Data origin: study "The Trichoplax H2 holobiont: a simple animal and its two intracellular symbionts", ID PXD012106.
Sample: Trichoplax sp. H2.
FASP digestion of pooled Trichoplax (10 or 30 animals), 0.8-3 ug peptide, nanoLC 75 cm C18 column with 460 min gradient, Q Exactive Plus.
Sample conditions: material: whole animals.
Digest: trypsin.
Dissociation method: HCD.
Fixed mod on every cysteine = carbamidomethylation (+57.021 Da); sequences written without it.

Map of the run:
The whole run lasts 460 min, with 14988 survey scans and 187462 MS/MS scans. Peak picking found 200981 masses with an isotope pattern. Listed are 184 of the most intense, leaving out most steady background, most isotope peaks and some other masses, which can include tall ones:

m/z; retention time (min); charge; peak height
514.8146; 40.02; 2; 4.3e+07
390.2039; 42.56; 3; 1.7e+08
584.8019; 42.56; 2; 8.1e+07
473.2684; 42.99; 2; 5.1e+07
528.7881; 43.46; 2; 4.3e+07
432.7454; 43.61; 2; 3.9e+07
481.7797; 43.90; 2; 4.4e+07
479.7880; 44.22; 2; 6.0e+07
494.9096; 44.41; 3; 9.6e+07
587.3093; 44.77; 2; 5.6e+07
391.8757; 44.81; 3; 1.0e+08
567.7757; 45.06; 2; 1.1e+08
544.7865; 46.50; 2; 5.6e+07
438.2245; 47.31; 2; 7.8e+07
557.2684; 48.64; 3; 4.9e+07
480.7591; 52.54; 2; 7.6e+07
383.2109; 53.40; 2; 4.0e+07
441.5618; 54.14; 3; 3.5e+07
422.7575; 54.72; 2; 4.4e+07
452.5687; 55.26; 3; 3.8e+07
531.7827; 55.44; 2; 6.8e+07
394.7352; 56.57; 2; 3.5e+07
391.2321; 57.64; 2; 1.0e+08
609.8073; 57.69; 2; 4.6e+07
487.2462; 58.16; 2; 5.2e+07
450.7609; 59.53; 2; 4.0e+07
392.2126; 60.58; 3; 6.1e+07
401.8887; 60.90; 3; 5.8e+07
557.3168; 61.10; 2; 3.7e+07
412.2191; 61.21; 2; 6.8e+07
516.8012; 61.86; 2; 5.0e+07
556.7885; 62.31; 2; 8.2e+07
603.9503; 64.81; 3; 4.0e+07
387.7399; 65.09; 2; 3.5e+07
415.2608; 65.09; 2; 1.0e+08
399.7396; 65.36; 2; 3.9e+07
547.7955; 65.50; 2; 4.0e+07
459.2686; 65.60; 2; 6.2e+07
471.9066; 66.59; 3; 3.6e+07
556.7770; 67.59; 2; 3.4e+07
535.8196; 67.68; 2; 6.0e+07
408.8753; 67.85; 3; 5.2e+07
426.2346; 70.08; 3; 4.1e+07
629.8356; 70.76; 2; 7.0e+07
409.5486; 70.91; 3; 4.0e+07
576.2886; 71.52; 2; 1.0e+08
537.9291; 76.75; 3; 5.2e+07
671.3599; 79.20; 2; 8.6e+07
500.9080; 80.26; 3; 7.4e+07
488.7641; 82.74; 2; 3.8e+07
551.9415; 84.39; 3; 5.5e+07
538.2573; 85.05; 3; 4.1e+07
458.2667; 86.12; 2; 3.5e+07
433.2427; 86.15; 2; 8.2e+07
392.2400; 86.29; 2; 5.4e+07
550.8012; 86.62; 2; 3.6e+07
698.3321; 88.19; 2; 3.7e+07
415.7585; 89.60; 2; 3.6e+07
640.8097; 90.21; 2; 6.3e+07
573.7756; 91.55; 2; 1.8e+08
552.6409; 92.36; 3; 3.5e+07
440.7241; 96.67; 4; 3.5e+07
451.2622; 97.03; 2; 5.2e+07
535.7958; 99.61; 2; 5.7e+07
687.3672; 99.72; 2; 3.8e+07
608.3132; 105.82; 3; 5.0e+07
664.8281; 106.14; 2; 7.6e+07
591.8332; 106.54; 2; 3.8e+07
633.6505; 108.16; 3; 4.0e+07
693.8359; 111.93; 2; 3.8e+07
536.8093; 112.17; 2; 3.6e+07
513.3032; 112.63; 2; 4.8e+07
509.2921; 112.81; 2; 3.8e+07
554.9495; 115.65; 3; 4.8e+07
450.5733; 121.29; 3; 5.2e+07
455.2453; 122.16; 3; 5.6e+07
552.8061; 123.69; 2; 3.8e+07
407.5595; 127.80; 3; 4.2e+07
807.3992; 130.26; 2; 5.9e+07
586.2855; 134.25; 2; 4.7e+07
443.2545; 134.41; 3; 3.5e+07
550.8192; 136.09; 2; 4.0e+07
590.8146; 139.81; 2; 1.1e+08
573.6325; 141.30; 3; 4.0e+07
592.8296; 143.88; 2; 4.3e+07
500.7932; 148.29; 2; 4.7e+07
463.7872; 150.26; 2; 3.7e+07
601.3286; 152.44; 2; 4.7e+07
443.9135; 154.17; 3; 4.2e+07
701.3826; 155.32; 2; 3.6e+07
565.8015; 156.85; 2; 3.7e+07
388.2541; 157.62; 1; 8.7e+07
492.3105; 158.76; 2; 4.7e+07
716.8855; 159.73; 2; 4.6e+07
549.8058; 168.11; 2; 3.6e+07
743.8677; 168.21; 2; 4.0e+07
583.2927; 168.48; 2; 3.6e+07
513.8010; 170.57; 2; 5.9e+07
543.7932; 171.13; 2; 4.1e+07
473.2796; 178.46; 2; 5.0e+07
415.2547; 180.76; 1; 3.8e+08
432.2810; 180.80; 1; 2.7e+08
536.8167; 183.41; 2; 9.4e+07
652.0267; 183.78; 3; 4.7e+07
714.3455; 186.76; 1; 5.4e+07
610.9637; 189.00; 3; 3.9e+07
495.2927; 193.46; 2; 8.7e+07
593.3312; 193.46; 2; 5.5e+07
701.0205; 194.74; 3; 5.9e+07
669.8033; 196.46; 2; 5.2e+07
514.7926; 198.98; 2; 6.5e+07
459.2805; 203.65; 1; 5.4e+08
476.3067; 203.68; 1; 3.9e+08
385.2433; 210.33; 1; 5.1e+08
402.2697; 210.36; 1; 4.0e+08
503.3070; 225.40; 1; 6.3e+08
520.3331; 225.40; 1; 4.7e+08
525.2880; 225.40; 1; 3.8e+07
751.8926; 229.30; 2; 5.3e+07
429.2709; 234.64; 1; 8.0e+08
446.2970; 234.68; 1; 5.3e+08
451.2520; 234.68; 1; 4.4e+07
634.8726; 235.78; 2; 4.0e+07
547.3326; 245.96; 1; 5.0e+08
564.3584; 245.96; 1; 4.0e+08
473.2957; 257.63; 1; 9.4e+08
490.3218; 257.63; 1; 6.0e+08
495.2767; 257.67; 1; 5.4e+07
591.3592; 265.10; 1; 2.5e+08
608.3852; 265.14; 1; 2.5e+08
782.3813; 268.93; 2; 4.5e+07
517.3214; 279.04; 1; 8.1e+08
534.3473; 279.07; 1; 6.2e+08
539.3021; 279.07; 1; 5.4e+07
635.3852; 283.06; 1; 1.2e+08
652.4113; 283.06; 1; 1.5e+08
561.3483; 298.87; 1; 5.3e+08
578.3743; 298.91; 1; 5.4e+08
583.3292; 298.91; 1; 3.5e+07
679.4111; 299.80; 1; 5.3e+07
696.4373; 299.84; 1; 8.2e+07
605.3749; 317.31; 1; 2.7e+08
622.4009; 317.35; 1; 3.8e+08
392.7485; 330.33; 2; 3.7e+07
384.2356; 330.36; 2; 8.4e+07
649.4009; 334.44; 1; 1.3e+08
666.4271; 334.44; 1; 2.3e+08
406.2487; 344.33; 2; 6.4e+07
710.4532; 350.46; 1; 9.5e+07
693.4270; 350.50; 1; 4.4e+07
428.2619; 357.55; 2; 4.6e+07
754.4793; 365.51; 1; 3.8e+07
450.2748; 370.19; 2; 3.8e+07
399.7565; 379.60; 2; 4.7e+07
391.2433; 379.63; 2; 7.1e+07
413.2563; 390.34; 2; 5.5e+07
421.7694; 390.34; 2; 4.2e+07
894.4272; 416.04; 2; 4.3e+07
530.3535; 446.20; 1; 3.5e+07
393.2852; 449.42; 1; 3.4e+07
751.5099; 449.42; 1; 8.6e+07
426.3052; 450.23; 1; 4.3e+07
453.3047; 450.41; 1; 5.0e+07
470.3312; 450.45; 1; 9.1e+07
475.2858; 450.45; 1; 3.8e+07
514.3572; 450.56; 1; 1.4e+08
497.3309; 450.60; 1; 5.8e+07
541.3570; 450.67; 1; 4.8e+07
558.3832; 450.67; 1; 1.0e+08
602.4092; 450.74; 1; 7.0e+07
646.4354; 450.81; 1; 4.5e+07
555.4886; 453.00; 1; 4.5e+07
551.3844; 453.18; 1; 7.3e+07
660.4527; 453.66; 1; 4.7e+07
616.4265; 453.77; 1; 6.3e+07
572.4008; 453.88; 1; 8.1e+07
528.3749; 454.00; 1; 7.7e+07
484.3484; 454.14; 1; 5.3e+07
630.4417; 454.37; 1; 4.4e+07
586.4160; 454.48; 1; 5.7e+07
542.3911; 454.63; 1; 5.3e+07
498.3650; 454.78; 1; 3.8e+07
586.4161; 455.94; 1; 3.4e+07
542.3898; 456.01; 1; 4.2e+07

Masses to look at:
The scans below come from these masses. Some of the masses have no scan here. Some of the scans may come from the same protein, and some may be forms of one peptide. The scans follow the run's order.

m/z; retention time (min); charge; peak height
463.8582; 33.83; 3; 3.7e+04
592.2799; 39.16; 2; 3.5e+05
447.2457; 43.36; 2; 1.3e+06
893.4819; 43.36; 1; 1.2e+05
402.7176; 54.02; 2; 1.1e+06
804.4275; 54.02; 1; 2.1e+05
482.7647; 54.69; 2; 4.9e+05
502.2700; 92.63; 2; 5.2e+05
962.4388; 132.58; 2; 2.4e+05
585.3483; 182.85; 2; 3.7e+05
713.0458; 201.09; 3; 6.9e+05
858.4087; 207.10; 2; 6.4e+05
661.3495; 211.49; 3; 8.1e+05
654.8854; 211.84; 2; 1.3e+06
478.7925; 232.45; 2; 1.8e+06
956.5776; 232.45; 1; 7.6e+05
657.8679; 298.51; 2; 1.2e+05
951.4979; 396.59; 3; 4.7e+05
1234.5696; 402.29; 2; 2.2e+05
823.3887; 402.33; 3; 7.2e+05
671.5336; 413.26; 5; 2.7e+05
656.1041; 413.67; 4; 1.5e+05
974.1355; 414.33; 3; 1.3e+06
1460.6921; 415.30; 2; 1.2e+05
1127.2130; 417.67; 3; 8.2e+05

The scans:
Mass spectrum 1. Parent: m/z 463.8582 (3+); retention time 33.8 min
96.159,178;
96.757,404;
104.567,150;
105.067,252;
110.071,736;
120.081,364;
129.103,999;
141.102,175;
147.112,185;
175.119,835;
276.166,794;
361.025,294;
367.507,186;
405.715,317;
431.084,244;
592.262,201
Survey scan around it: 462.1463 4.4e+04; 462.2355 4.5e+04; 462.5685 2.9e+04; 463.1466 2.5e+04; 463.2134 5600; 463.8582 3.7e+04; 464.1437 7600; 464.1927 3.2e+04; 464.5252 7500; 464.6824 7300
Peak annotations: none
ID: no confident match

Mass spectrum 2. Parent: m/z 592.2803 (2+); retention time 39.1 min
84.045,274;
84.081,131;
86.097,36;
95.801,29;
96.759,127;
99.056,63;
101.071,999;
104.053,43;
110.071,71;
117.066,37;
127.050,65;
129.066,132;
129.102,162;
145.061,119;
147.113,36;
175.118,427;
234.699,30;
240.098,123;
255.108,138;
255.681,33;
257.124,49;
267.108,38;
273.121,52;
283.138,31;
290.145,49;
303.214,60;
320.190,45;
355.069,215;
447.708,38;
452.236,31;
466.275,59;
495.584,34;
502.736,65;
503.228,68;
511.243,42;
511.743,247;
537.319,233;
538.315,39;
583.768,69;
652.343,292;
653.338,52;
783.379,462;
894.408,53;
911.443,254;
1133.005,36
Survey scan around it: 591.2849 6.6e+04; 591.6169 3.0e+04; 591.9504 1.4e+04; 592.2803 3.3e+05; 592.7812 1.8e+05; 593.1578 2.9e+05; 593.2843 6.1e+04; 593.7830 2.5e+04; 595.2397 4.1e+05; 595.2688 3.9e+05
Peak annotations: {"y1": 175.118, "y2": 303.214, "y3": 466.275, "y4": 537.319, "y5": 652.343, "y6": 783.379, "y7": 911.443, "b2": 145.061, "b3": 273.121, "y7-NH3": 894.408, "y7-NH3²⁺": 447.708, "y8-H2O²⁺": 511.243, "y8-NH3²⁺": 511.743, "b2-H2O": 127.050, "b3-H2O": 255.108, "a2": 117.066, "parent-NH3²⁺": 583.768, "int(QQ)": 257.124, "Imm-Q-NH3": 84.045, "Imm-K-NH3": 84.081, "Imm-Q": 101.071, "Imm-M": 104.053}
ID: GSQQMDAYKR
Conf.: high, 99%
Protein: Glutathione S-transferase omega (TRIADDRAFT_62357, B3SDJ8, Trichoplax adhaerens)

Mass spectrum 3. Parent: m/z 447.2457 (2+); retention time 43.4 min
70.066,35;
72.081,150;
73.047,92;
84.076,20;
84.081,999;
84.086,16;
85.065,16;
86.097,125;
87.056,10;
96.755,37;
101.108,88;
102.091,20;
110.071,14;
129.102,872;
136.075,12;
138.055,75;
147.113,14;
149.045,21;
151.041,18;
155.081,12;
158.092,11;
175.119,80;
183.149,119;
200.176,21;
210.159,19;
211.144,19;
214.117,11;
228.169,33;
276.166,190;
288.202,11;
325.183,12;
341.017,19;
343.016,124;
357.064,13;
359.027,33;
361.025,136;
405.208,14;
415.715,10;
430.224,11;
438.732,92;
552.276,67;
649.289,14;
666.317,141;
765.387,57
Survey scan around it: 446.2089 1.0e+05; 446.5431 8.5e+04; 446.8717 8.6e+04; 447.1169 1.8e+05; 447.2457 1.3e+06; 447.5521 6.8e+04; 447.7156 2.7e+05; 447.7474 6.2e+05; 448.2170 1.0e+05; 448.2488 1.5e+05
Peak annotations: {"y1": 175.119, "y2": 276.166, "y3": 405.208, "y4": 552.276, "y5": 666.317, "y6": 765.387, "b2": 228.169, "y1-NH3": 158.092, "y5-NH3": 649.289, "b2-H2O": 210.159, "b2-NH3": 211.144, "b3-NH3": 325.183, "a1": 101.108, "a2": 200.176, "parent-NH3²⁺": 438.732, "Imm-V": 72.081, "Imm-K-NH3": 84.081, "Imm-N": 87.056}
ID: KVNFETR
Conf.: high, 99%
Protein: Glutathione S-transferase omega (TRIADDRAFT_62357, B3SDJ8, Trichoplax adhaerens)

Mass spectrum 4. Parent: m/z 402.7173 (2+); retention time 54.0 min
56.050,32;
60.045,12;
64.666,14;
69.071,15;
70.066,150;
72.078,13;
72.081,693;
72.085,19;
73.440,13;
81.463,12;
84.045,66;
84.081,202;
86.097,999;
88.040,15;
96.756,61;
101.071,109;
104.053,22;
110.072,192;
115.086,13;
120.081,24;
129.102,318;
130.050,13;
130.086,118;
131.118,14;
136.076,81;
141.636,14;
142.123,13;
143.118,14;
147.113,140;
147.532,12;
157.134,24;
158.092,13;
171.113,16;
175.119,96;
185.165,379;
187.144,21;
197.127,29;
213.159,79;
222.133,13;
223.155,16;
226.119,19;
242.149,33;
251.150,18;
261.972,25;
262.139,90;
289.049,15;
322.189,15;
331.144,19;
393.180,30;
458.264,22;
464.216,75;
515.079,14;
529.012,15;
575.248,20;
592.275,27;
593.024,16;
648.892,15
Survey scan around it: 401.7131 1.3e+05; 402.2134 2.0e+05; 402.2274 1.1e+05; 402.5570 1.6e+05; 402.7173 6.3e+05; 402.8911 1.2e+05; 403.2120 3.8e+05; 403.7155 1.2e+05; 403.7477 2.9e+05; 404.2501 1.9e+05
Peak annotations: {"y1": 147.113, "y2": 262.139, "y3": 393.180, "y4": 464.216, "y5": 592.275, "b2": 213.159, "y1-H2O": 129.102, "y1-NH3": 130.086, "y5-NH3": 575.248, "a2": 185.165, "int(LQ)": 242.149, "int(QAM)": 331.144, "Imm-V": 72.081, "Imm-Q-NH3": 84.045, "Imm-K-NH3": 84.081, "Imm-L/I": 86.097, "Imm-D": 88.040, "Imm-Q": 101.071, "Imm-M": 104.053}
ID: VLQAMDK
Conf.: high, 99%
Protein: NIPSNAP domain-containing protein (TRIADDRAFT_5705, B3RJL6, Trichoplax adhaerens)

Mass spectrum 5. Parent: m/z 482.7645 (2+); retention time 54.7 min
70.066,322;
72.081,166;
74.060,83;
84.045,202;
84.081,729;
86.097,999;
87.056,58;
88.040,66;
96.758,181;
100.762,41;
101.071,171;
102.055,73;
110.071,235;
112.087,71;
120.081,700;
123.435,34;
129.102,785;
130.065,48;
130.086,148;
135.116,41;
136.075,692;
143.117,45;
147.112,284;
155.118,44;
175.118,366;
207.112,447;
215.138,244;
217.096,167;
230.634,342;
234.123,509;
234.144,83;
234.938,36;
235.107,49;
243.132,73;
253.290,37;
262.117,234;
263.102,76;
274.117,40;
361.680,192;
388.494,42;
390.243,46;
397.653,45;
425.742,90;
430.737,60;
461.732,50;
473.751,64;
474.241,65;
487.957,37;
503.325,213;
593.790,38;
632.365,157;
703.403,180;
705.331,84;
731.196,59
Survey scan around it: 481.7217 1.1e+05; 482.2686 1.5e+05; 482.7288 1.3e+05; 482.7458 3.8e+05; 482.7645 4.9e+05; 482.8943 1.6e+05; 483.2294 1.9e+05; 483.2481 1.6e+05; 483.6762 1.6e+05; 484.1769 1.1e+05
Peak annotations: {"y1": 175.118, "y3": 390.243, "y4": 503.325, "y5": 632.365, "y6": 703.403, "y7²⁺": 425.742, "b2": 262.117, "a1": 87.056, "a2": 234.123, "parent-H2O²⁺": 473.751, "parent-NH3²⁺": 474.241, "Imm-E-H2O": 84.045, "Imm-K-NH3": 84.081, "Imm-L/I": 86.097, "Imm-E": 102.055, "Imm-R-NH3": 112.087, "Imm-F": 120.081}
ID: NFAELSKR
Conf.: high, 99%
Protein: Peptidyl-prolyl cis-trans isomerase (TRIADDRAFT_53271, B3RNS6, Trichoplax adhaerens)

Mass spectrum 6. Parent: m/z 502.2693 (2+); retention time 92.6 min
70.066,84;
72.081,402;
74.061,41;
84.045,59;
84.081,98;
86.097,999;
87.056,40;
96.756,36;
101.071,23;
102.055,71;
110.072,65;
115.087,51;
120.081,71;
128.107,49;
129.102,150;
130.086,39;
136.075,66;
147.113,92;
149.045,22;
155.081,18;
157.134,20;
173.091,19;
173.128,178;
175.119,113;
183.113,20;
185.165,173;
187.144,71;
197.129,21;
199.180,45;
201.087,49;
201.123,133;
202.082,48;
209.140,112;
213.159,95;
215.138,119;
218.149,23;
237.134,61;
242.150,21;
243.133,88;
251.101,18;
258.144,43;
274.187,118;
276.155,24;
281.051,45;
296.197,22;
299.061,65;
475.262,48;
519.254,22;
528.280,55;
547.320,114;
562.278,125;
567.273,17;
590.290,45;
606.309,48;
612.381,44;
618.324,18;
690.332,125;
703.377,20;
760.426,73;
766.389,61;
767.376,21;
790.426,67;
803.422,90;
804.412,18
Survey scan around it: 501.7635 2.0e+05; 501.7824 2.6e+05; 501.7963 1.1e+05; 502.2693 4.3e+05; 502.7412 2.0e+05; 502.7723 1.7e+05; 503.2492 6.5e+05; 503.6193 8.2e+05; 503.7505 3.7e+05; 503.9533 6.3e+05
Peak annotations: {"y1": 175.119, "y4": 562.278, "y5": 690.332, "y6": 803.422, "b2": 201.123, "b2-H2O": 183.113, "b3-H2O": 296.197, "a2": 173.128, "int(TI-CO)": 187.144, "int(TI-H2O)": 197.129, "int(TI)": 215.138, "int(IQ)": 242.150, "Imm-V": 72.081, "Imm-T": 74.061, "Imm-Q-NH3": 84.045, "Imm-L/I": 86.097, "Imm-N": 87.056, "Imm-Q": 101.071}
ID: VTIQNLCR
Conf.: fairly high, 95%
Protein: TRAF3-interacting protein 1 C-terminal domain-containing protein (TRIADDRAFT_63695, B3RMC2, Trichoplax adhaerens)

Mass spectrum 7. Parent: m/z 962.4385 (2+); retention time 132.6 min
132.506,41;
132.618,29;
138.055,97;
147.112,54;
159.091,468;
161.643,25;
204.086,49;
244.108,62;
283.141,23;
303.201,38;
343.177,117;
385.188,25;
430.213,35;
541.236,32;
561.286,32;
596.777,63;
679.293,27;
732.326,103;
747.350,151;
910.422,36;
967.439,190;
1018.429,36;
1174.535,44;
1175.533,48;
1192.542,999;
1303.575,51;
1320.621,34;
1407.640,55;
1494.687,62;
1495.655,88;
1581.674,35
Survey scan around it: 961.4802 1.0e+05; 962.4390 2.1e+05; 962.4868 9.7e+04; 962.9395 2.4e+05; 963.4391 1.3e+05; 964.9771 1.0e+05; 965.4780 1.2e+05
Peak annotations: {"y1": 147.112, "y3": 303.201, "y5": 561.286, "y7": 747.350, "y8": 910.422, "y9": 967.439, "y11": 1192.542, "y11²⁺": 596.777, "y12": 1320.621, "y13": 1407.640, "y14": 1494.687, "y15": 1581.674, "b3": 343.177, "b4": 430.213, "b7": 732.326, "y11-H2O": 1174.535, "y11-NH3": 1175.533, "y12-NH3": 1303.575, "int(GW)": 244.108, "int(PQG)": 283.141, "Imm-W": 159.091}
ID: VGWSSSQPQGYGEEEGVK
Conf.: high, 99%
Protein: Immediate early response 3-interacting protein 1 (TRIADDRAFT_54645, B3RSL6, Trichoplax adhaerens)

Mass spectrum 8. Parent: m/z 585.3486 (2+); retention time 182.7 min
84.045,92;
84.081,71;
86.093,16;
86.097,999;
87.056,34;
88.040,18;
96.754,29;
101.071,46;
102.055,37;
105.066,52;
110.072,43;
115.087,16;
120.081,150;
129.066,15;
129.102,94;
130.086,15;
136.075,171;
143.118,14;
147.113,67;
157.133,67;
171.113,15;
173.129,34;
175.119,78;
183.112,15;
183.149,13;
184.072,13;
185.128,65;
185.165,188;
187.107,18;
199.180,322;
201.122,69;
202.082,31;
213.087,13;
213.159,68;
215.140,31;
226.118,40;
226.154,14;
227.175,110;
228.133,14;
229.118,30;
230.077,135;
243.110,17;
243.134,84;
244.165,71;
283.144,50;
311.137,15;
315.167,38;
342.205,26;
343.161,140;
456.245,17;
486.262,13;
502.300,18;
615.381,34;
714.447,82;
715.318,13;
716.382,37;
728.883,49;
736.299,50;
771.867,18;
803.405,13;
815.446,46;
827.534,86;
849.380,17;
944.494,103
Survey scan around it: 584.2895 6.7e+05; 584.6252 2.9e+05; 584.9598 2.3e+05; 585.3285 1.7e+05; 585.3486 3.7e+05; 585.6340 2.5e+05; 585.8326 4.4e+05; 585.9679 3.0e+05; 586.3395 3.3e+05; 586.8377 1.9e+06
Peak annotations: {"y1": 147.113, "y4": 502.300, "y5": 615.381, "y6": 714.447, "y7": 827.534, "b2": 230.077, "b3": 343.161, "b4": 456.245, "y1-H2O": 129.102, "y1-NH3": 130.086, "a1": 87.056, "a2": 202.082, "a3": 315.167, "Imm-Q-NH3": 84.045, "Imm-K-NH3": 84.081, "Imm-L/I": 86.097, "Imm-D": 88.040, "Imm-Q": 101.071}
ID: NDIIVINQIK
Conf.: high, 99%
Protein: Large ribosomal subunit protein bL21m (TRIADDRAFT_54812, B3RT26, Trichoplax adhaerens)

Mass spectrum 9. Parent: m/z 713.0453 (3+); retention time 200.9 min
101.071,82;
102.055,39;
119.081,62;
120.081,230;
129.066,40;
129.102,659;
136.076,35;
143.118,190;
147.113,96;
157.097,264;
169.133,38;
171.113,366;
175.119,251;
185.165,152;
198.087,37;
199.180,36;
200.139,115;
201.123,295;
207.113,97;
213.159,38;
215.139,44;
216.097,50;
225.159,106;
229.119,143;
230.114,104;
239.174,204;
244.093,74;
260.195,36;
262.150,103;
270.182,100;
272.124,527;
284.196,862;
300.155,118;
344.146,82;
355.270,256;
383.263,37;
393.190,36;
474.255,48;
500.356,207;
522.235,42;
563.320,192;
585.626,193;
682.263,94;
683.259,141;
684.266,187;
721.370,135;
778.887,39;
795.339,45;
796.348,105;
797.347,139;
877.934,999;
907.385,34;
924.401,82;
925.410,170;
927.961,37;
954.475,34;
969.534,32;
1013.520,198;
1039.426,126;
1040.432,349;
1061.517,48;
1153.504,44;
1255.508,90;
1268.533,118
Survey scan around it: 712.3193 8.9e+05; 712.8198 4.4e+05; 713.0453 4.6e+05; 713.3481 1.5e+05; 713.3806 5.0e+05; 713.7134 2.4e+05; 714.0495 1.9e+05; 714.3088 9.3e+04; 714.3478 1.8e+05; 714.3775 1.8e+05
Peak annotations: {"y1": 175.119, "y4": 500.356, "y8": 969.534, "y9²⁺": 563.320, "y12²⁺": 721.370, "y13²⁺": 778.887, "y15²⁺": 877.934, "b2": 171.113, "b3": 284.196, "b4": 383.263, "a2": 143.118, "a4": 355.270, "int(GLV)": 270.182, "int(EDV)": 344.146, "Imm-Q": 101.071, "Imm-E": 102.055}
ID: IGLVPTDSNDRPQEDVIIR
Conf.: high, 99%
Protein: Peptidyl-prolyl cis-trans isomerase (TRIADDRAFT_53271, B3RNS6, Trichoplax adhaerens)
Likely interfering peptide: GVDLDQLCEMSR (2+, m/z 711.82): b2 157.097, y2 262.150, b3 272.124, y3 393.190, y4 522.235, y5 682.263

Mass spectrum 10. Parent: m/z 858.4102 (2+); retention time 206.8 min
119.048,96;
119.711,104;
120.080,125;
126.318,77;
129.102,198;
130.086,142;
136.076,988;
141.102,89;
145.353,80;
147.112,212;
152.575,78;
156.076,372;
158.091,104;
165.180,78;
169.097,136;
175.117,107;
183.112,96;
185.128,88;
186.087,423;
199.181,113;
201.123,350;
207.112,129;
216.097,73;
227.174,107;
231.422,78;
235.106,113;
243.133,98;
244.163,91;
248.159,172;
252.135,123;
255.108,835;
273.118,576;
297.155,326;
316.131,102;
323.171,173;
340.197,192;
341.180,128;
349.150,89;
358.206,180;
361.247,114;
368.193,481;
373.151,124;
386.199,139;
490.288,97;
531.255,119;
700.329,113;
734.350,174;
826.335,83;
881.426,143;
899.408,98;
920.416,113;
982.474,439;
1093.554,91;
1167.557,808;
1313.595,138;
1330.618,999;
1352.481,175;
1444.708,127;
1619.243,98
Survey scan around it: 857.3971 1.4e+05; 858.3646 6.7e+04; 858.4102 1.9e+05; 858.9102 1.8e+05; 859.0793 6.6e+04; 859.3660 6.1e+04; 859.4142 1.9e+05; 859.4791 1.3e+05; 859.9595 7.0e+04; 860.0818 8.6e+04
Peak annotations: {"y1": 147.112, "y2": 248.159, "y3": 361.247, "y4": 490.288, "y7": 881.426, "y10": 1167.557, "y11": 1330.618, "b3": 186.087, "b4": 273.118, "b5": 386.199, "b8": 734.350, "b10": 982.474, "y1-H2O": 129.102, "y1-NH3": 130.086, "y11-NH3": 1313.595, "b4-H2O": 255.108, "b5-H2O": 368.193, "b6-H2O": 531.255, "a3": 158.091, "a5": 358.206, "int(SI-H2O)": 183.112, "int(SI)": 201.123, "int(GAS)": 216.097, "int(EL)": 243.133, "int(YGQ)": 349.150, "Imm-F": 120.080, "Imm-Y": 136.076}
ID: GGASIYGQTFEDELTK
Conf.: high, 99%
Protein: Peptidyl-prolyl cis-trans isomerase (TRIADDRAFT_53271, B3RNS6, Trichoplax adhaerens)

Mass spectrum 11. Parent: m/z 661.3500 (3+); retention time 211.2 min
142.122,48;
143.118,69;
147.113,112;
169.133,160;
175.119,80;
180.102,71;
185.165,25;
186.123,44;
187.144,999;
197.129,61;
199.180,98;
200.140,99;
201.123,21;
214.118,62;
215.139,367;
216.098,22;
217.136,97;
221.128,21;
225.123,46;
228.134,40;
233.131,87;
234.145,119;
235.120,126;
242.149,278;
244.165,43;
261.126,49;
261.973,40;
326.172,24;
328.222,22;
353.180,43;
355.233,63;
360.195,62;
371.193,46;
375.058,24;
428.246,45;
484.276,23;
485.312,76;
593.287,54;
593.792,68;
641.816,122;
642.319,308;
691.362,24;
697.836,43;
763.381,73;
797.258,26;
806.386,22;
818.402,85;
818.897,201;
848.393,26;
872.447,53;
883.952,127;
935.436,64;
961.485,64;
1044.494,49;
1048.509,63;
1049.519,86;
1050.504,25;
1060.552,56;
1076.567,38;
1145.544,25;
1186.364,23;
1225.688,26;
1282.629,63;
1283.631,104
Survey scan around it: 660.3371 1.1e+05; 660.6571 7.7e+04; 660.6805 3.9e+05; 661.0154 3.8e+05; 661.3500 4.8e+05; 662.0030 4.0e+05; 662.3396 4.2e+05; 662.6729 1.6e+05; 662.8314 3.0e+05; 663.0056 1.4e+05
Peak annotations: none
ID: no confident match
Some peaks fit a peptide that may have been co-isolated: TLLQLEPHLEDSELQSK (3+, m/z 660.68): y1 147.113, b2 215.139, y2 234.145, b3 328.222, y6 691.362, y7 806.386, y8 935.436, y9 1048.509, y11 1282.629

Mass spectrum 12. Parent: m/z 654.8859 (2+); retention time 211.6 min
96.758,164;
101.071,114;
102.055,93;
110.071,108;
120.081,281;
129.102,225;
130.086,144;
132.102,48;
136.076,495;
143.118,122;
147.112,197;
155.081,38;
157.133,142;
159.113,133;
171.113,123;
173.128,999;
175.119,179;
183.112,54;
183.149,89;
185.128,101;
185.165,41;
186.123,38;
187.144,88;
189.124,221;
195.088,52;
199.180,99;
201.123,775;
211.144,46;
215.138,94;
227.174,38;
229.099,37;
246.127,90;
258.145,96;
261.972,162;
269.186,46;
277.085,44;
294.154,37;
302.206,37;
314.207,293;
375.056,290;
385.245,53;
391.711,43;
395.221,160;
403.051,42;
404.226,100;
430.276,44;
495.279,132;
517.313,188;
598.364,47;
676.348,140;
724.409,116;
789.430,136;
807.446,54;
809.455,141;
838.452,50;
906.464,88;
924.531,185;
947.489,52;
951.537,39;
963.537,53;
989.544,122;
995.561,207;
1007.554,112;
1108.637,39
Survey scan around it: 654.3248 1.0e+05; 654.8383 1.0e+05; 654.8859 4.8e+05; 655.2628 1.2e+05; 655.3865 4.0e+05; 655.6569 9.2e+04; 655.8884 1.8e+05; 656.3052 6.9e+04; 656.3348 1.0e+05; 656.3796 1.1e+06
Peak annotations: {"y1": 132.102, "y2": 189.124, "y3": 302.206, "y9": 924.531, "y10": 995.561, "y11": 1108.637, "b2": 201.123, "b3": 314.207, "b4": 385.245, "b6": 598.364, "b8": 809.455, "b10": 1007.554, "y2-H2O": 171.113, "b2-H2O": 183.112, "b10-H2O": 989.544, "b10-H2O²⁺": 495.279, "a2": 173.128}
ID: SLLAGRPNPTIGL
Conf.: high, 99%
Protein: Glutathione S-transferase omega (TRIADDRAFT_62357, B3SDJ8, Trichoplax adhaerens)

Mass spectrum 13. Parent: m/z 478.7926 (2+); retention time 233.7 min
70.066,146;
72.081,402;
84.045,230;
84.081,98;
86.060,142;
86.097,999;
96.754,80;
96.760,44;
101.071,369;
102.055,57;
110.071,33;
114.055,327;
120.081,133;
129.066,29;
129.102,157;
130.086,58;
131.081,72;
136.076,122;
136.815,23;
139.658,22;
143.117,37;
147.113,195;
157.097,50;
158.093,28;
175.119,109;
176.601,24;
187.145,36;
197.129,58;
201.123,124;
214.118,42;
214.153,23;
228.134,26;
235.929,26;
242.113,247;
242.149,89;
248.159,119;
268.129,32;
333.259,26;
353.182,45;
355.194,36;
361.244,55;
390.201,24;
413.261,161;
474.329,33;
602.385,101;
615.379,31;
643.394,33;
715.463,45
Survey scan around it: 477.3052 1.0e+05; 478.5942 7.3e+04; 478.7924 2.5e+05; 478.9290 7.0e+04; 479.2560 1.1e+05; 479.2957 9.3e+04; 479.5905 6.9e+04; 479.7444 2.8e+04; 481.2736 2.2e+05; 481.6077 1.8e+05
Peak annotations: {"y1": 147.113, "y2": 248.159, "y3": 361.244, "y4": 474.329, "y5": 602.385, "y6": 715.463, "b1": 114.055, "b2": 242.113, "b3": 355.194, "y1-H2O": 129.102, "y1-NH3": 130.086, "y7-H2O²⁺": 413.261, "a1": 86.060, "a2": 214.118, "int(QI-CO)": 214.153, "int(QI)": 242.149, "Imm-Q-NH3": 84.045, "Imm-K-NH3": 84.081, "Imm-L/I": 86.097, "Imm-Q": 101.071}
ID: (+42.01)-AQIQLLTK
Conf.: high, 99%
Protein: Glutathione S-transferase omega (TRIADDRAFT_62357, B3SDJ8, Trichoplax adhaerens)

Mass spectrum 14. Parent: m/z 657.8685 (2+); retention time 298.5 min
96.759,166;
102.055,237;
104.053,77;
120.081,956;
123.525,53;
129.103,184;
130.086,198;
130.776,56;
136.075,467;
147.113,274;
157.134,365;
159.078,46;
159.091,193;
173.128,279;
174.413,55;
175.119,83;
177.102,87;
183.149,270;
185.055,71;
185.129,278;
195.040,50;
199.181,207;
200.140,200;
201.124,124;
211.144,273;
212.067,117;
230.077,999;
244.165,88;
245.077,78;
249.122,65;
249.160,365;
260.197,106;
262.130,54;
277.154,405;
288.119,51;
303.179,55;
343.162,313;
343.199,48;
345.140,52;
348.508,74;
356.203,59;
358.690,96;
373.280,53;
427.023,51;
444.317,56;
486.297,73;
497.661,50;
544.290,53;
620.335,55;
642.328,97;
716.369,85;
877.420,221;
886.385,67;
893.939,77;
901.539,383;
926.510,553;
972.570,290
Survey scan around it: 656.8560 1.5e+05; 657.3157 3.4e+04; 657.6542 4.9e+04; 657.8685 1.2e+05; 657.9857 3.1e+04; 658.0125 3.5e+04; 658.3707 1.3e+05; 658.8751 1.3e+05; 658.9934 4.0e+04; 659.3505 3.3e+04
Peak annotations: {"y1": 147.113, "y2": 260.197, "y3": 373.280, "y4": 444.317, "y8": 901.539, "y9": 972.570, "b2": 230.077, "b3": 343.162, "y1-H2O": 129.103, "y1-NH3": 130.086, "b2-H2O": 212.067, "Imm-E": 102.055}
ID: DNLASLEQALLK
Conf.: high, 99%
Protein: Glutathione S-transferase omega (TRIADDRAFT_62357, B3SDJ8, Trichoplax adhaerens)

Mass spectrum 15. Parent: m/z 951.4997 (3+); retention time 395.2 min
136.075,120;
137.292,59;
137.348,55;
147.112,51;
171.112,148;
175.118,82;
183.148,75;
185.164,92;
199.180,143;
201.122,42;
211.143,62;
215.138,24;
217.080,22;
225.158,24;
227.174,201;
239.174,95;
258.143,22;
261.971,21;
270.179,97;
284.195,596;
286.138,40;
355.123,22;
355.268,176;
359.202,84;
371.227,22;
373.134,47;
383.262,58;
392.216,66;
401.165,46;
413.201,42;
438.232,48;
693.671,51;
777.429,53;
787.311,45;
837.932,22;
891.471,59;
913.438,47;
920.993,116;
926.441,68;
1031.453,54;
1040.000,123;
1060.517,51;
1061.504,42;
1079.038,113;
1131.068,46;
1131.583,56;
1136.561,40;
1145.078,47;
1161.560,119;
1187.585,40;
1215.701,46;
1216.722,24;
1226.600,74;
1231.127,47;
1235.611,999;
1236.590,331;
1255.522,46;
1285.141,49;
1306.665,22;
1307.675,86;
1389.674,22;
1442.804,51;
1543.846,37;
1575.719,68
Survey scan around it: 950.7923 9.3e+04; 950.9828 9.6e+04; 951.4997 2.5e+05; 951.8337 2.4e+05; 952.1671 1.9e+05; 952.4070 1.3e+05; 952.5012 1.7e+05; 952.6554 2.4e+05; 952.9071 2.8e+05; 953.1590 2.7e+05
Against scan 9, this peptide measures about 715.36 Da heavier. Shared peaks include that scan's b2, b3 and b4. Shifted by that mass, divided by the ion's charge: scan 9's y4 to 1215.701 (y10 here), y9²⁺ to 920.993 (y15²⁺ here), y12²⁺ to 1079.038 (y18²⁺ here), y13²⁺ to 1136.561 (y19²⁺ here), y15²⁺ to 1235.611 (y21²⁺ here).
Peak annotations: {"y3": 392.216, "y10": 1215.701, "y15²⁺": 920.993, "y18²⁺": 1079.038, "y19²⁺": 1136.561, "y21²⁺": 1235.611, "y22²⁺": 1285.141, "b2": 171.112, "b3": 284.195, "b4": 383.262, "b22²⁺": 1231.127, "y21-H2O²⁺": 1226.600, "a4": 355.268, "int(PI-CO)": 183.148, "int(II-CO)": 199.180, "int(PI)": 211.143, "int(TD)": 217.080, "int(II)": 227.174, "int(GLV)": 270.179, "int(QED-H2O)": 355.123, "int(QED)": 373.134, "int(PTDS)": 401.165, "int(VPTD)": 413.201, "Imm-Y": 136.075}
ID: IGLVPTDSNDRPQEDVIIRDVQPIY
Conf.: fairly high, 90%
Protein: Peptidyl-prolyl cis-trans isomerase (TRIADDRAFT_53271, B3RNS6, Trichoplax adhaerens)

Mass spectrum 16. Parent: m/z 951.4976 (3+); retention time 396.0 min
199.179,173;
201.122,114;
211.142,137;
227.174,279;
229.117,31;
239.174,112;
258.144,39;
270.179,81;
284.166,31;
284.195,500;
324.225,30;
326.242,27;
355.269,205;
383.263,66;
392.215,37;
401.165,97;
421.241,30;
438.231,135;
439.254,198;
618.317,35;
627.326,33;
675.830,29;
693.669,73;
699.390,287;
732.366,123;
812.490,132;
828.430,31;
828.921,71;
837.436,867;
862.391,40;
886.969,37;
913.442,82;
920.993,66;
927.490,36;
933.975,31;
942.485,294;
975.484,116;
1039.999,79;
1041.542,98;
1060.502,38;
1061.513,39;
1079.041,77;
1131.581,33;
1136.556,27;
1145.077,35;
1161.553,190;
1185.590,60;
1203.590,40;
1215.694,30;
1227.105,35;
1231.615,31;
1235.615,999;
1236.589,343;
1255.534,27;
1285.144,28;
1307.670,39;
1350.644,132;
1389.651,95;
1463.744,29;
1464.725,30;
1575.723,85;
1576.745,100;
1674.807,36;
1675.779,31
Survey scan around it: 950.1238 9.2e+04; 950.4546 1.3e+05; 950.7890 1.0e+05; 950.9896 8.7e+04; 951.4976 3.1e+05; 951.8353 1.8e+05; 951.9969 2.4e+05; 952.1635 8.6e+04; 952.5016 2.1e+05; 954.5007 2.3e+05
Same precursor as scan 15. The peaks in common include that scan's b4, y3, y10, y15²⁺, y18²⁺, y19²⁺, y21²⁺ and y22²⁺.
Peak annotations: {"y3": 392.215, "y10": 1215.694, "y15²⁺": 920.993, "y18²⁺": 1079.041, "y19²⁺": 1136.556, "y21²⁺": 1235.615, "y22²⁺": 1285.144, "b3": 284.195, "b4": 383.263, "a4": 355.269, "int(GLV)": 270.179, "int(VII)": 326.242, "int(PTDS)": 401.165}
ID: IGLVPTDSNDRPQEDVIIRDVQPIY
Conf.: fairly high, 90%
Protein: Peptidyl-prolyl cis-trans isomerase (TRIADDRAFT_53271, B3RNS6, Trichoplax adhaerens)

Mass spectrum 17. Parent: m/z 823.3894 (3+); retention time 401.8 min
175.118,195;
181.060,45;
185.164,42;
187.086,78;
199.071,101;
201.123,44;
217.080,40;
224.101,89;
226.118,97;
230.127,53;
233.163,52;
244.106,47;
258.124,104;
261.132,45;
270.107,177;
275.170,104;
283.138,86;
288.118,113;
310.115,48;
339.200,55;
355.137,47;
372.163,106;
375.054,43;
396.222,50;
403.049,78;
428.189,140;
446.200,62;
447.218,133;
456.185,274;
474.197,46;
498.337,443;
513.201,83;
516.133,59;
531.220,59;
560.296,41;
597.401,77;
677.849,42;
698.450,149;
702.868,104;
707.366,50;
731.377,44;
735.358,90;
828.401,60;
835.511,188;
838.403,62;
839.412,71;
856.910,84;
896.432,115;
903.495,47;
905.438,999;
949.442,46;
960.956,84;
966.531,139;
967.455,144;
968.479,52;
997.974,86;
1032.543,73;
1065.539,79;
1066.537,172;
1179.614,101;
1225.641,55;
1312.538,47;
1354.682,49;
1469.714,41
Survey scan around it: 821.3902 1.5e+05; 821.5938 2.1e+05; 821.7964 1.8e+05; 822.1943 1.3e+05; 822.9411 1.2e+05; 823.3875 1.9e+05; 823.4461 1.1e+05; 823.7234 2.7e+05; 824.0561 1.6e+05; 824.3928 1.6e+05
Peak annotations: {"y1": 175.118, "y4": 498.337, "y5": 597.401, "y6": 698.450, "y7": 835.511, "y10": 1225.641, "y11": 1354.682, "y11²⁺": 677.849, "y12": 1469.714, "y12²⁺": 735.358, "y13²⁺": 828.401, "y14²⁺": 856.910, "y15²⁺": 905.438, "y17²⁺": 997.974, "b2": 217.080, "b3": 288.118, "b4": 474.197, "b5": 531.220, "y15-H2O²⁺": 896.432, "y16-NH3²⁺": 960.956, "b2-H2O": 199.071, "b3-H2O": 270.107, "b4-H2O": 456.185, "b5-H2O": 513.201, "a4": 446.200, "int(TV)": 201.123, "int(QP)": 226.118, "int(AW-CO)": 230.127, "int(WG)": 244.106, "int(AW)": 258.124, "int(GQP)": 283.138, "int(WGQ)": 372.163}
ID: ESAWGQPGWDECVMHTVPLIR
Conf.: high, 99%
Protein: NIPSNAP domain-containing protein (TRIADDRAFT_5705, B3RJL6, Trichoplax adhaerens)

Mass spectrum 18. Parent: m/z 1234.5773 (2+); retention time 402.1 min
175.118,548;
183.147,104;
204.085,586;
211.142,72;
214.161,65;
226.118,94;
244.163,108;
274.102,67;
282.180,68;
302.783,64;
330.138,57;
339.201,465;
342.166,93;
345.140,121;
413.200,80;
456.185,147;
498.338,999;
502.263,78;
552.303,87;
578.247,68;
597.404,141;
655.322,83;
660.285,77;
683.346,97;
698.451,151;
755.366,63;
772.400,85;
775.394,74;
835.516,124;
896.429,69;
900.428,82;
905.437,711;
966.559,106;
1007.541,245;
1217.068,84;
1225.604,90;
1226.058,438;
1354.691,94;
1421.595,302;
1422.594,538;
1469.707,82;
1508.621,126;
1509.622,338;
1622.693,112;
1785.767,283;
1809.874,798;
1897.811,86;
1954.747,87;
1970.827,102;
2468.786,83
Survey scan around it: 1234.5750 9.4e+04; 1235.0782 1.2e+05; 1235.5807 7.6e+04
The same neutral mass as scan 17, at another charge and at about the same time. Recurring here: scan 17's y1, y4, y5, y6, y7, y11, y12 and y15²⁺.
Peak annotations: {"y1": 175.118, "y4": 498.338, "y5": 597.404, "y6": 698.451, "y7": 835.516, "y8": 966.559, "y11": 1354.691, "y12": 1469.707, "y15": 1809.874, "y15²⁺": 905.437, "b17": 1970.827, "y15-H2O²⁺": 896.429, "b4-H2O": 456.185, "parent-NH3²⁺": 1226.058, "int(PL-CO)": 183.147, "int(PL)": 211.142, "int(QP)": 226.118}
ID: ESAWGQPGWDECVMHTVPLIR
Conf.: fairly high, 90%
Protein: NIPSNAP domain-containing protein (TRIADDRAFT_5705, B3RJL6, Trichoplax adhaerens)

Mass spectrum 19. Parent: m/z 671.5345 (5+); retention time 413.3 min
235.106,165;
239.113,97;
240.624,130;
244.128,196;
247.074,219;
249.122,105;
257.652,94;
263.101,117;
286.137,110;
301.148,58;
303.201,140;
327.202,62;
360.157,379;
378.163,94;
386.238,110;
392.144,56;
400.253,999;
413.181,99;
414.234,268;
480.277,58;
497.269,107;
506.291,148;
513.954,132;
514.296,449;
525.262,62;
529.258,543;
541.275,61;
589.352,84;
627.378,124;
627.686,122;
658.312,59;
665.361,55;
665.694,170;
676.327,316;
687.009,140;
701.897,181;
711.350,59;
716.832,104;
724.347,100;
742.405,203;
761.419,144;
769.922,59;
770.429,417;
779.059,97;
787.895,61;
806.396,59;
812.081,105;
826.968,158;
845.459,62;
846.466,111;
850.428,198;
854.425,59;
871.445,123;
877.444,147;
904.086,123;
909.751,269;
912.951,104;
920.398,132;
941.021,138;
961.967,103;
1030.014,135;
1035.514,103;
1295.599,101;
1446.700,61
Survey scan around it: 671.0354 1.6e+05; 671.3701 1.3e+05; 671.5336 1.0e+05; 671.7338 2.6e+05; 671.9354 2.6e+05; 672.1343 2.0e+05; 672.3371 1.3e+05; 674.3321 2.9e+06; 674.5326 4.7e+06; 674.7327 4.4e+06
Peak annotations: {"y3": 303.201, "y4": 400.253, "y5": 514.296, "y5²⁺": 257.652, "y6": 627.378, "y7": 742.405, "y8": 871.445, "y13²⁺": 787.895, "y17²⁺": 1030.014, "y17³⁺": 687.009, "y19³⁺": 779.059, "y20³⁺": 812.081, "y21³⁺": 850.428, "b2": 244.128, "b3": 301.148, "b4": 414.234, "b5": 529.258, "b6": 676.327, "b8": 920.398, "b11": 1295.599, "b12²⁺": 716.832, "b22³⁺": 909.751, "y5-NH3": 497.269, "y8-NH3": 854.425, "b6-H2O": 658.312, "a4": 386.238, "int(DF-CO)": 235.106, "int(HT)": 239.113, "int(TF)": 249.122, "int(DF)": 263.101, "int(GID)": 286.137, "int(DVY)": 378.163, "int(DFE)": 392.144, "int(PEW)": 413.181, "int(KPEW)": 541.275}
ID: DKGIDFEDVYIHTFVKPEWYEDINPVGK
Conf.: high, 99%
Protein: Glutathione S-transferase omega (TRIADDRAFT_62357, B3SDJ8, Trichoplax adhaerens)

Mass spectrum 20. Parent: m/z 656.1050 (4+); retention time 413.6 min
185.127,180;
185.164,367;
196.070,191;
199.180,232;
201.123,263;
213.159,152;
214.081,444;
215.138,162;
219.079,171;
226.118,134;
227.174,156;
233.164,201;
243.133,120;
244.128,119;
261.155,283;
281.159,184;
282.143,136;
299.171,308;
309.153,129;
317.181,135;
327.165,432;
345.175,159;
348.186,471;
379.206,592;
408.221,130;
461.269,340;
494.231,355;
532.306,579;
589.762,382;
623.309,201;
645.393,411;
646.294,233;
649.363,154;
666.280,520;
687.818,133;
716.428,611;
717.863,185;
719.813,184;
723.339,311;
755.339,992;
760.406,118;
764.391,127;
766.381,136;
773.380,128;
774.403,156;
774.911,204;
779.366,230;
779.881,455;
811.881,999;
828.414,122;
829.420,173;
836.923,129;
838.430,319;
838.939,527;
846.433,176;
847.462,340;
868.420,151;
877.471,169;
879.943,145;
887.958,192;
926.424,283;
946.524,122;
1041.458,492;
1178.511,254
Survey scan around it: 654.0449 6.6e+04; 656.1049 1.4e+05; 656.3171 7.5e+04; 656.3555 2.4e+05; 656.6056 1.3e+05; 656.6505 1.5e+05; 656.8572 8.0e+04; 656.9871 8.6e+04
Peak annotations: {"y2": 261.155, "y3": 348.186, "y4": 461.269, "y5": 532.306, "y6": 645.393, "y7": 716.428, "y8": 847.462, "y9": 946.524, "b2": 213.159, "b6": 623.309, "b13²⁺": 717.863, "b14²⁺": 774.403, "b15²⁺": 838.430, "b16²⁺": 887.958, "y2-NH3": 244.128, "b15-H2O²⁺": 829.420, "a2": 185.164, "b14²⁺ isotope": 774.911, "b15²⁺ isotope": 838.939}
ID: IVSGHEPEKTNELLQVMALAISNK
Conf.: high, 99%
Protein: TRAF3-interacting protein 1 C-terminal domain-containing protein (TRIADDRAFT_63695, B3RMC2, Trichoplax adhaerens)
Likely interfering peptide: GSSIIAM(+15.99)LHDFLGDDGFR (3+, m/z 656.32): b4 345.175, y3 379.206, y4 494.231, y6 666.280, y7 779.366, y9 1041.458, y10 1178.511

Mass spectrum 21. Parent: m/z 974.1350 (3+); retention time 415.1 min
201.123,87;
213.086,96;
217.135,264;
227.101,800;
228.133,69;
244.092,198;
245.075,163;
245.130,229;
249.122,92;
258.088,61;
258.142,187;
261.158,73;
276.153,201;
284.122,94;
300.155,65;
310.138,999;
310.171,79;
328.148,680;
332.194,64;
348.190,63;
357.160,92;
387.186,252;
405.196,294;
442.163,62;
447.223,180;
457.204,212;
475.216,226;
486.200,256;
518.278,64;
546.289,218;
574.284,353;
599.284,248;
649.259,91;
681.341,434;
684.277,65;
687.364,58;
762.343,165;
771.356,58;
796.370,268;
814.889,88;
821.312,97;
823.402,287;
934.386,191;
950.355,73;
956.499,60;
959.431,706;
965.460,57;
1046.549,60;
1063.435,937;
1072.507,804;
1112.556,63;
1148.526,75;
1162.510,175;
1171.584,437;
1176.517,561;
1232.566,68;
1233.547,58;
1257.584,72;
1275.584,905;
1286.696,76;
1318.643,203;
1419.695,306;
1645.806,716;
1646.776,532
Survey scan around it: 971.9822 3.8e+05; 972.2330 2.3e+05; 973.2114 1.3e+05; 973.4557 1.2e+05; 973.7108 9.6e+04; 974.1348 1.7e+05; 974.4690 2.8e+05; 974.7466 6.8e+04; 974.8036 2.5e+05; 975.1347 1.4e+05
Peak annotations: {"y2": 276.153, "y3": 405.196, "y4": 518.278, "y5": 681.341, "y6": 796.370, "y7": 959.431, "y8": 1072.507, "y9": 1171.584, "y10": 1318.643, "y11": 1419.695, "y13": 1645.806, "y13²⁺": 823.402, "b5": 599.284, "b6": 762.343, "b8": 934.386, "b9": 1063.435, "b10": 1176.517, "b11": 1275.584, "y2-H2O": 258.142, "y3-H2O": 387.186, "y13-NH3²⁺": 814.889, "b11-H2O": 1257.584, "a10": 1148.526, "int(PE)": 227.101, "int(DE)": 245.075, "int(TF)": 249.122, "int(PC)": 258.088, "int(PET-H2O)": 310.138, "int(PET)": 328.148, "int(TFV)": 348.190, "int(PCV)": 357.160, "int(PETF)": 475.216, "int(PCVE)": 486.200, "int(PETFV)": 574.284, "int(PCVEY)": 649.259, "int(PETFVI)": 687.364}
ID: IPCVEYGDEIVPETFVIYDYLEEK
Conf.: high, 99%
Protein: Glutathione S-transferase omega (TRIADDRAFT_62357, B3SDJ8, Trichoplax adhaerens)

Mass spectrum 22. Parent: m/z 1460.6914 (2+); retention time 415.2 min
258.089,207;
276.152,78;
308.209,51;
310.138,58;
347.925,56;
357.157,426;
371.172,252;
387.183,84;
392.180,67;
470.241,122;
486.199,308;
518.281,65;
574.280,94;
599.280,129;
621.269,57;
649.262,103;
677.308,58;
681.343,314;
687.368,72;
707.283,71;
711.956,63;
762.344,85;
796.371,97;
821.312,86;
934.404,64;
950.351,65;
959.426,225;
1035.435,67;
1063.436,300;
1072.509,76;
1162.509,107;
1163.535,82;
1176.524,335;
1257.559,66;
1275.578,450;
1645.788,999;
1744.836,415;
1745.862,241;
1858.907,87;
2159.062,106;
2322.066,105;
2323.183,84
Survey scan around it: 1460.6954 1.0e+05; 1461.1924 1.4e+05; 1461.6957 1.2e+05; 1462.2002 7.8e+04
Same neutral mass as scan 21, at another charge and at about the same time. Shared peaks include scan 21's b11, y2, y4, y5, y6, y7, y8 and y13.
Peak annotations: {"y2": 276.152, "y4": 518.281, "y5": 681.343, "y6": 796.371, "y7": 959.426, "y8": 1072.509, "y13": 1645.788, "y14": 1744.836, "y18": 2159.062, "y19": 2322.066, "b3": 371.172, "b4": 470.241, "b5": 599.280, "b6": 762.344, "b8": 934.404, "b9": 1063.436, "b10": 1176.524, "b11": 1275.578, "y3-H2O": 387.183, "b11-H2O": 1257.559, "a9": 1035.435, "int(PC)": 258.089, "int(PCV)": 357.157, "int(VEY)": 392.180, "int(PCVE)": 486.199, "int(PETFV)": 574.280, "int(PCVEY)": 649.262, "int(PETFVI)": 687.368}
ID: IPCVEYGDEIVPETFVIYDYLEEK
Conf.: high, 99%
Protein: Glutathione S-transferase omega (TRIADDRAFT_62357, B3SDJ8, Trichoplax adhaerens)

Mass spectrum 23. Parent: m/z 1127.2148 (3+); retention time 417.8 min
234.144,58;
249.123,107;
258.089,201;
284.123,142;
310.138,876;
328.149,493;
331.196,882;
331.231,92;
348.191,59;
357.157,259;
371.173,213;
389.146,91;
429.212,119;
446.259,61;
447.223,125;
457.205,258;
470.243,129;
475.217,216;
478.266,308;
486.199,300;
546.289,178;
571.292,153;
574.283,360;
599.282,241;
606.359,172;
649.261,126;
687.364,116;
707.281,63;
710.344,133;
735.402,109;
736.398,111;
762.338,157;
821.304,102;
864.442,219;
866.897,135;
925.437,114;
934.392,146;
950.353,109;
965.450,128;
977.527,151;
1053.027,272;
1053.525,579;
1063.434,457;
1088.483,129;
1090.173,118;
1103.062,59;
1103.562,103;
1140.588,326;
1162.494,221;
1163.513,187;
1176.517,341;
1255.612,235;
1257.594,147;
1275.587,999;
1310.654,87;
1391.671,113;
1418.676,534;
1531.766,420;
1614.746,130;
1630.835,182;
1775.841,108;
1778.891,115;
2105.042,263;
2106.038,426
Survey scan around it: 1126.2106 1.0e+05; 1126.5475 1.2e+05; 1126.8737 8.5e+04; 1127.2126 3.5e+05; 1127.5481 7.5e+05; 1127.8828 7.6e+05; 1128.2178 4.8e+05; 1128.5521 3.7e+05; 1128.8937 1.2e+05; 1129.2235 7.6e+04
Compared with scan 21, this peptide measures about 459.24 Da heavier. The peaks in common include that scan's b5, b6, b8, b9, b10 and b11. Moved by the same mass: that scan's y2 to 735.402 (y6 here), y3 to 864.442 (y7 here), y4 to 977.527 (y8 here), y5 to 1140.588 (y9 here), y6 to 1255.612 (y10 here).
Peak annotations: {"y2": 234.144, "y3": 331.196, "y4": 478.266, "y5": 606.359, "y6": 735.402, "y7": 864.442, "y8": 977.527, "y9": 1140.588, "y10": 1255.612, "y11": 1418.676, "y12": 1531.766, "y13": 1630.835, "y17": 2105.042, "y17²⁺": 1053.027, "b3": 371.173, "b4": 470.243, "b5": 599.282, "b6": 762.338, "b8": 934.392, "b9": 1063.434, "b10": 1176.517, "b11": 1275.587, "a5": 571.292, "int(TF)": 249.123, "int(PC)": 258.089, "int(PET-H2O)": 310.138, "int(PET)": 328.149, "int(TFV)": 348.191, "int(PCV)": 357.157, "int(CVE)": 389.146, "int(PETF)": 475.217, "int(PCVE)": 486.199, "int(PETFV)": 574.283, "int(PCVEY)": 649.261, "int(PETFVI)": 687.364, "y17²⁺ isotope": 1053.525, "y17 isotope": 2106.038}
ID: IPCVEYGDEIVPETFVIYDYLEEKFPSK
Conf.: high, 99%
Protein: Glutathione S-transferase omega (TRIADDRAFT_62357, B3SDJ8, Trichoplax adhaerens)

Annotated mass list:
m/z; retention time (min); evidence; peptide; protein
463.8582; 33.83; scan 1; unknown; -
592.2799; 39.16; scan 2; GSQQMDAYKR; Glutathione S-transferase omega (B3SDJ8)
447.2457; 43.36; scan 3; KVNFETR; Glutathione S-transferase omega (B3SDJ8)
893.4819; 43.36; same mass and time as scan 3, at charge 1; KVNFETR; Glutathione S-transferase omega (B3SDJ8)
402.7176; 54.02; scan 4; VLQAMDK; NIPSNAP domain-containing protein (B3RJL6)
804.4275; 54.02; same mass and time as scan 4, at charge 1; VLQAMDK; NIPSNAP domain-containing protein (B3RJL6)
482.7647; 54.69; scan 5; NFAELSKR; Peptidyl-prolyl cis-trans isomerase (B3RNS6)
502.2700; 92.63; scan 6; VTIQNLCR; TRAF3-interacting protein 1 C-terminal domain-containing protein (B3RMC2)
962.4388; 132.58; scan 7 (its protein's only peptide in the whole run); VGWSSSQPQGYGEEEGVK; Immediate early response 3-interacting protein 1 (B3RSL6) (rests on one peptide)
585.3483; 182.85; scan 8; NDIIVINQIK; Large ribosomal subunit protein bL21m (B3RT26)
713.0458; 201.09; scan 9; IGLVPTDSNDRPQEDVIIR; Peptidyl-prolyl cis-trans isomerase (B3RNS6)
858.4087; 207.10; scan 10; GGASIYGQTFEDELTK; Peptidyl-prolyl cis-trans isomerase (B3RNS6)
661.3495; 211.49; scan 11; unknown; -
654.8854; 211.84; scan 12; SLLAGRPNPTIGL; Glutathione S-transferase omega (B3SDJ8)
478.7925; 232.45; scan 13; (+42.01)-AQIQLLTK; Glutathione S-transferase omega (B3SDJ8)
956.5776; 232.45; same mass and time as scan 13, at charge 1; (+42.01)-AQIQLLTK; Glutathione S-transferase omega (B3SDJ8)
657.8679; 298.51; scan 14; DNLASLEQALLK; Glutathione S-transferase omega (B3SDJ8)
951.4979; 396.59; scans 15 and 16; IGLVPTDSNDRPQEDVIIRDVQPIY; Peptidyl-prolyl cis-trans isomerase (B3RNS6)
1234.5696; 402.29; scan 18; ESAWGQPGWDECVMHTVPLIR; NIPSNAP domain-containing protein (B3RJL6)
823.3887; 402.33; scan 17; ESAWGQPGWDECVMHTVPLIR; NIPSNAP domain-containing protein (B3RJL6)
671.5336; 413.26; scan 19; DKGIDFEDVYIHTFVKPEWYEDINPVGK; Glutathione S-transferase omega (B3SDJ8)
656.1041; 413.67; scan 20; IVSGHEPEKTNELLQVMALAISNK; TRAF3-interacting protein 1 C-terminal domain-containing protein (B3RMC2)
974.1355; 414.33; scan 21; IPCVEYGDEIVPETFVIYDYLEEK; Glutathione S-transferase omega (B3SDJ8)
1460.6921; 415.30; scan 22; IPCVEYGDEIVPETFVIYDYLEEK; Glutathione S-transferase omega (B3SDJ8)
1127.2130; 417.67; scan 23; IPCVEYGDEIVPETFVIYDYLEEKFPSK; Glutathione S-transferase omega (B3SDJ8)

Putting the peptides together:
- Scans 2, 3, 12, 13, 14, 19, 21, 22 and 23: 8 peptides of Glutathione S-transferase omega (TRIADDRAFT_62357, B3SDJ8, Trichoplax adhaerens). These scans cover residues 2-9, 40-105, 132-143, 217-223 and 229-241 of its 241 residues.
- Scans 4, 17 and 18: 2 peptides of NIPSNAP domain-containing protein (TRIADDRAFT_5705, B3RJL6, Trichoplax adhaerens). These scans cover residues 45-51 and 142-162 of its 171 residues.
- Scans 5, 9, 10, 15 and 16: 4 peptides of Peptidyl-prolyl cis-trans isomerase (TRIADDRAFT_53271, B3RNS6, Trichoplax adhaerens). These scans cover residues 34-41, 69-84 and 138-162 of its 162 residues.
- Scans 6 and 20: 2 peptides of TRAF3-interacting protein 1 C-terminal domain-containing protein (TRIADDRAFT_63695, B3RMC2, Trichoplax adhaerens). These scans cover residues 26-49 and 364-371 of its 466 residues.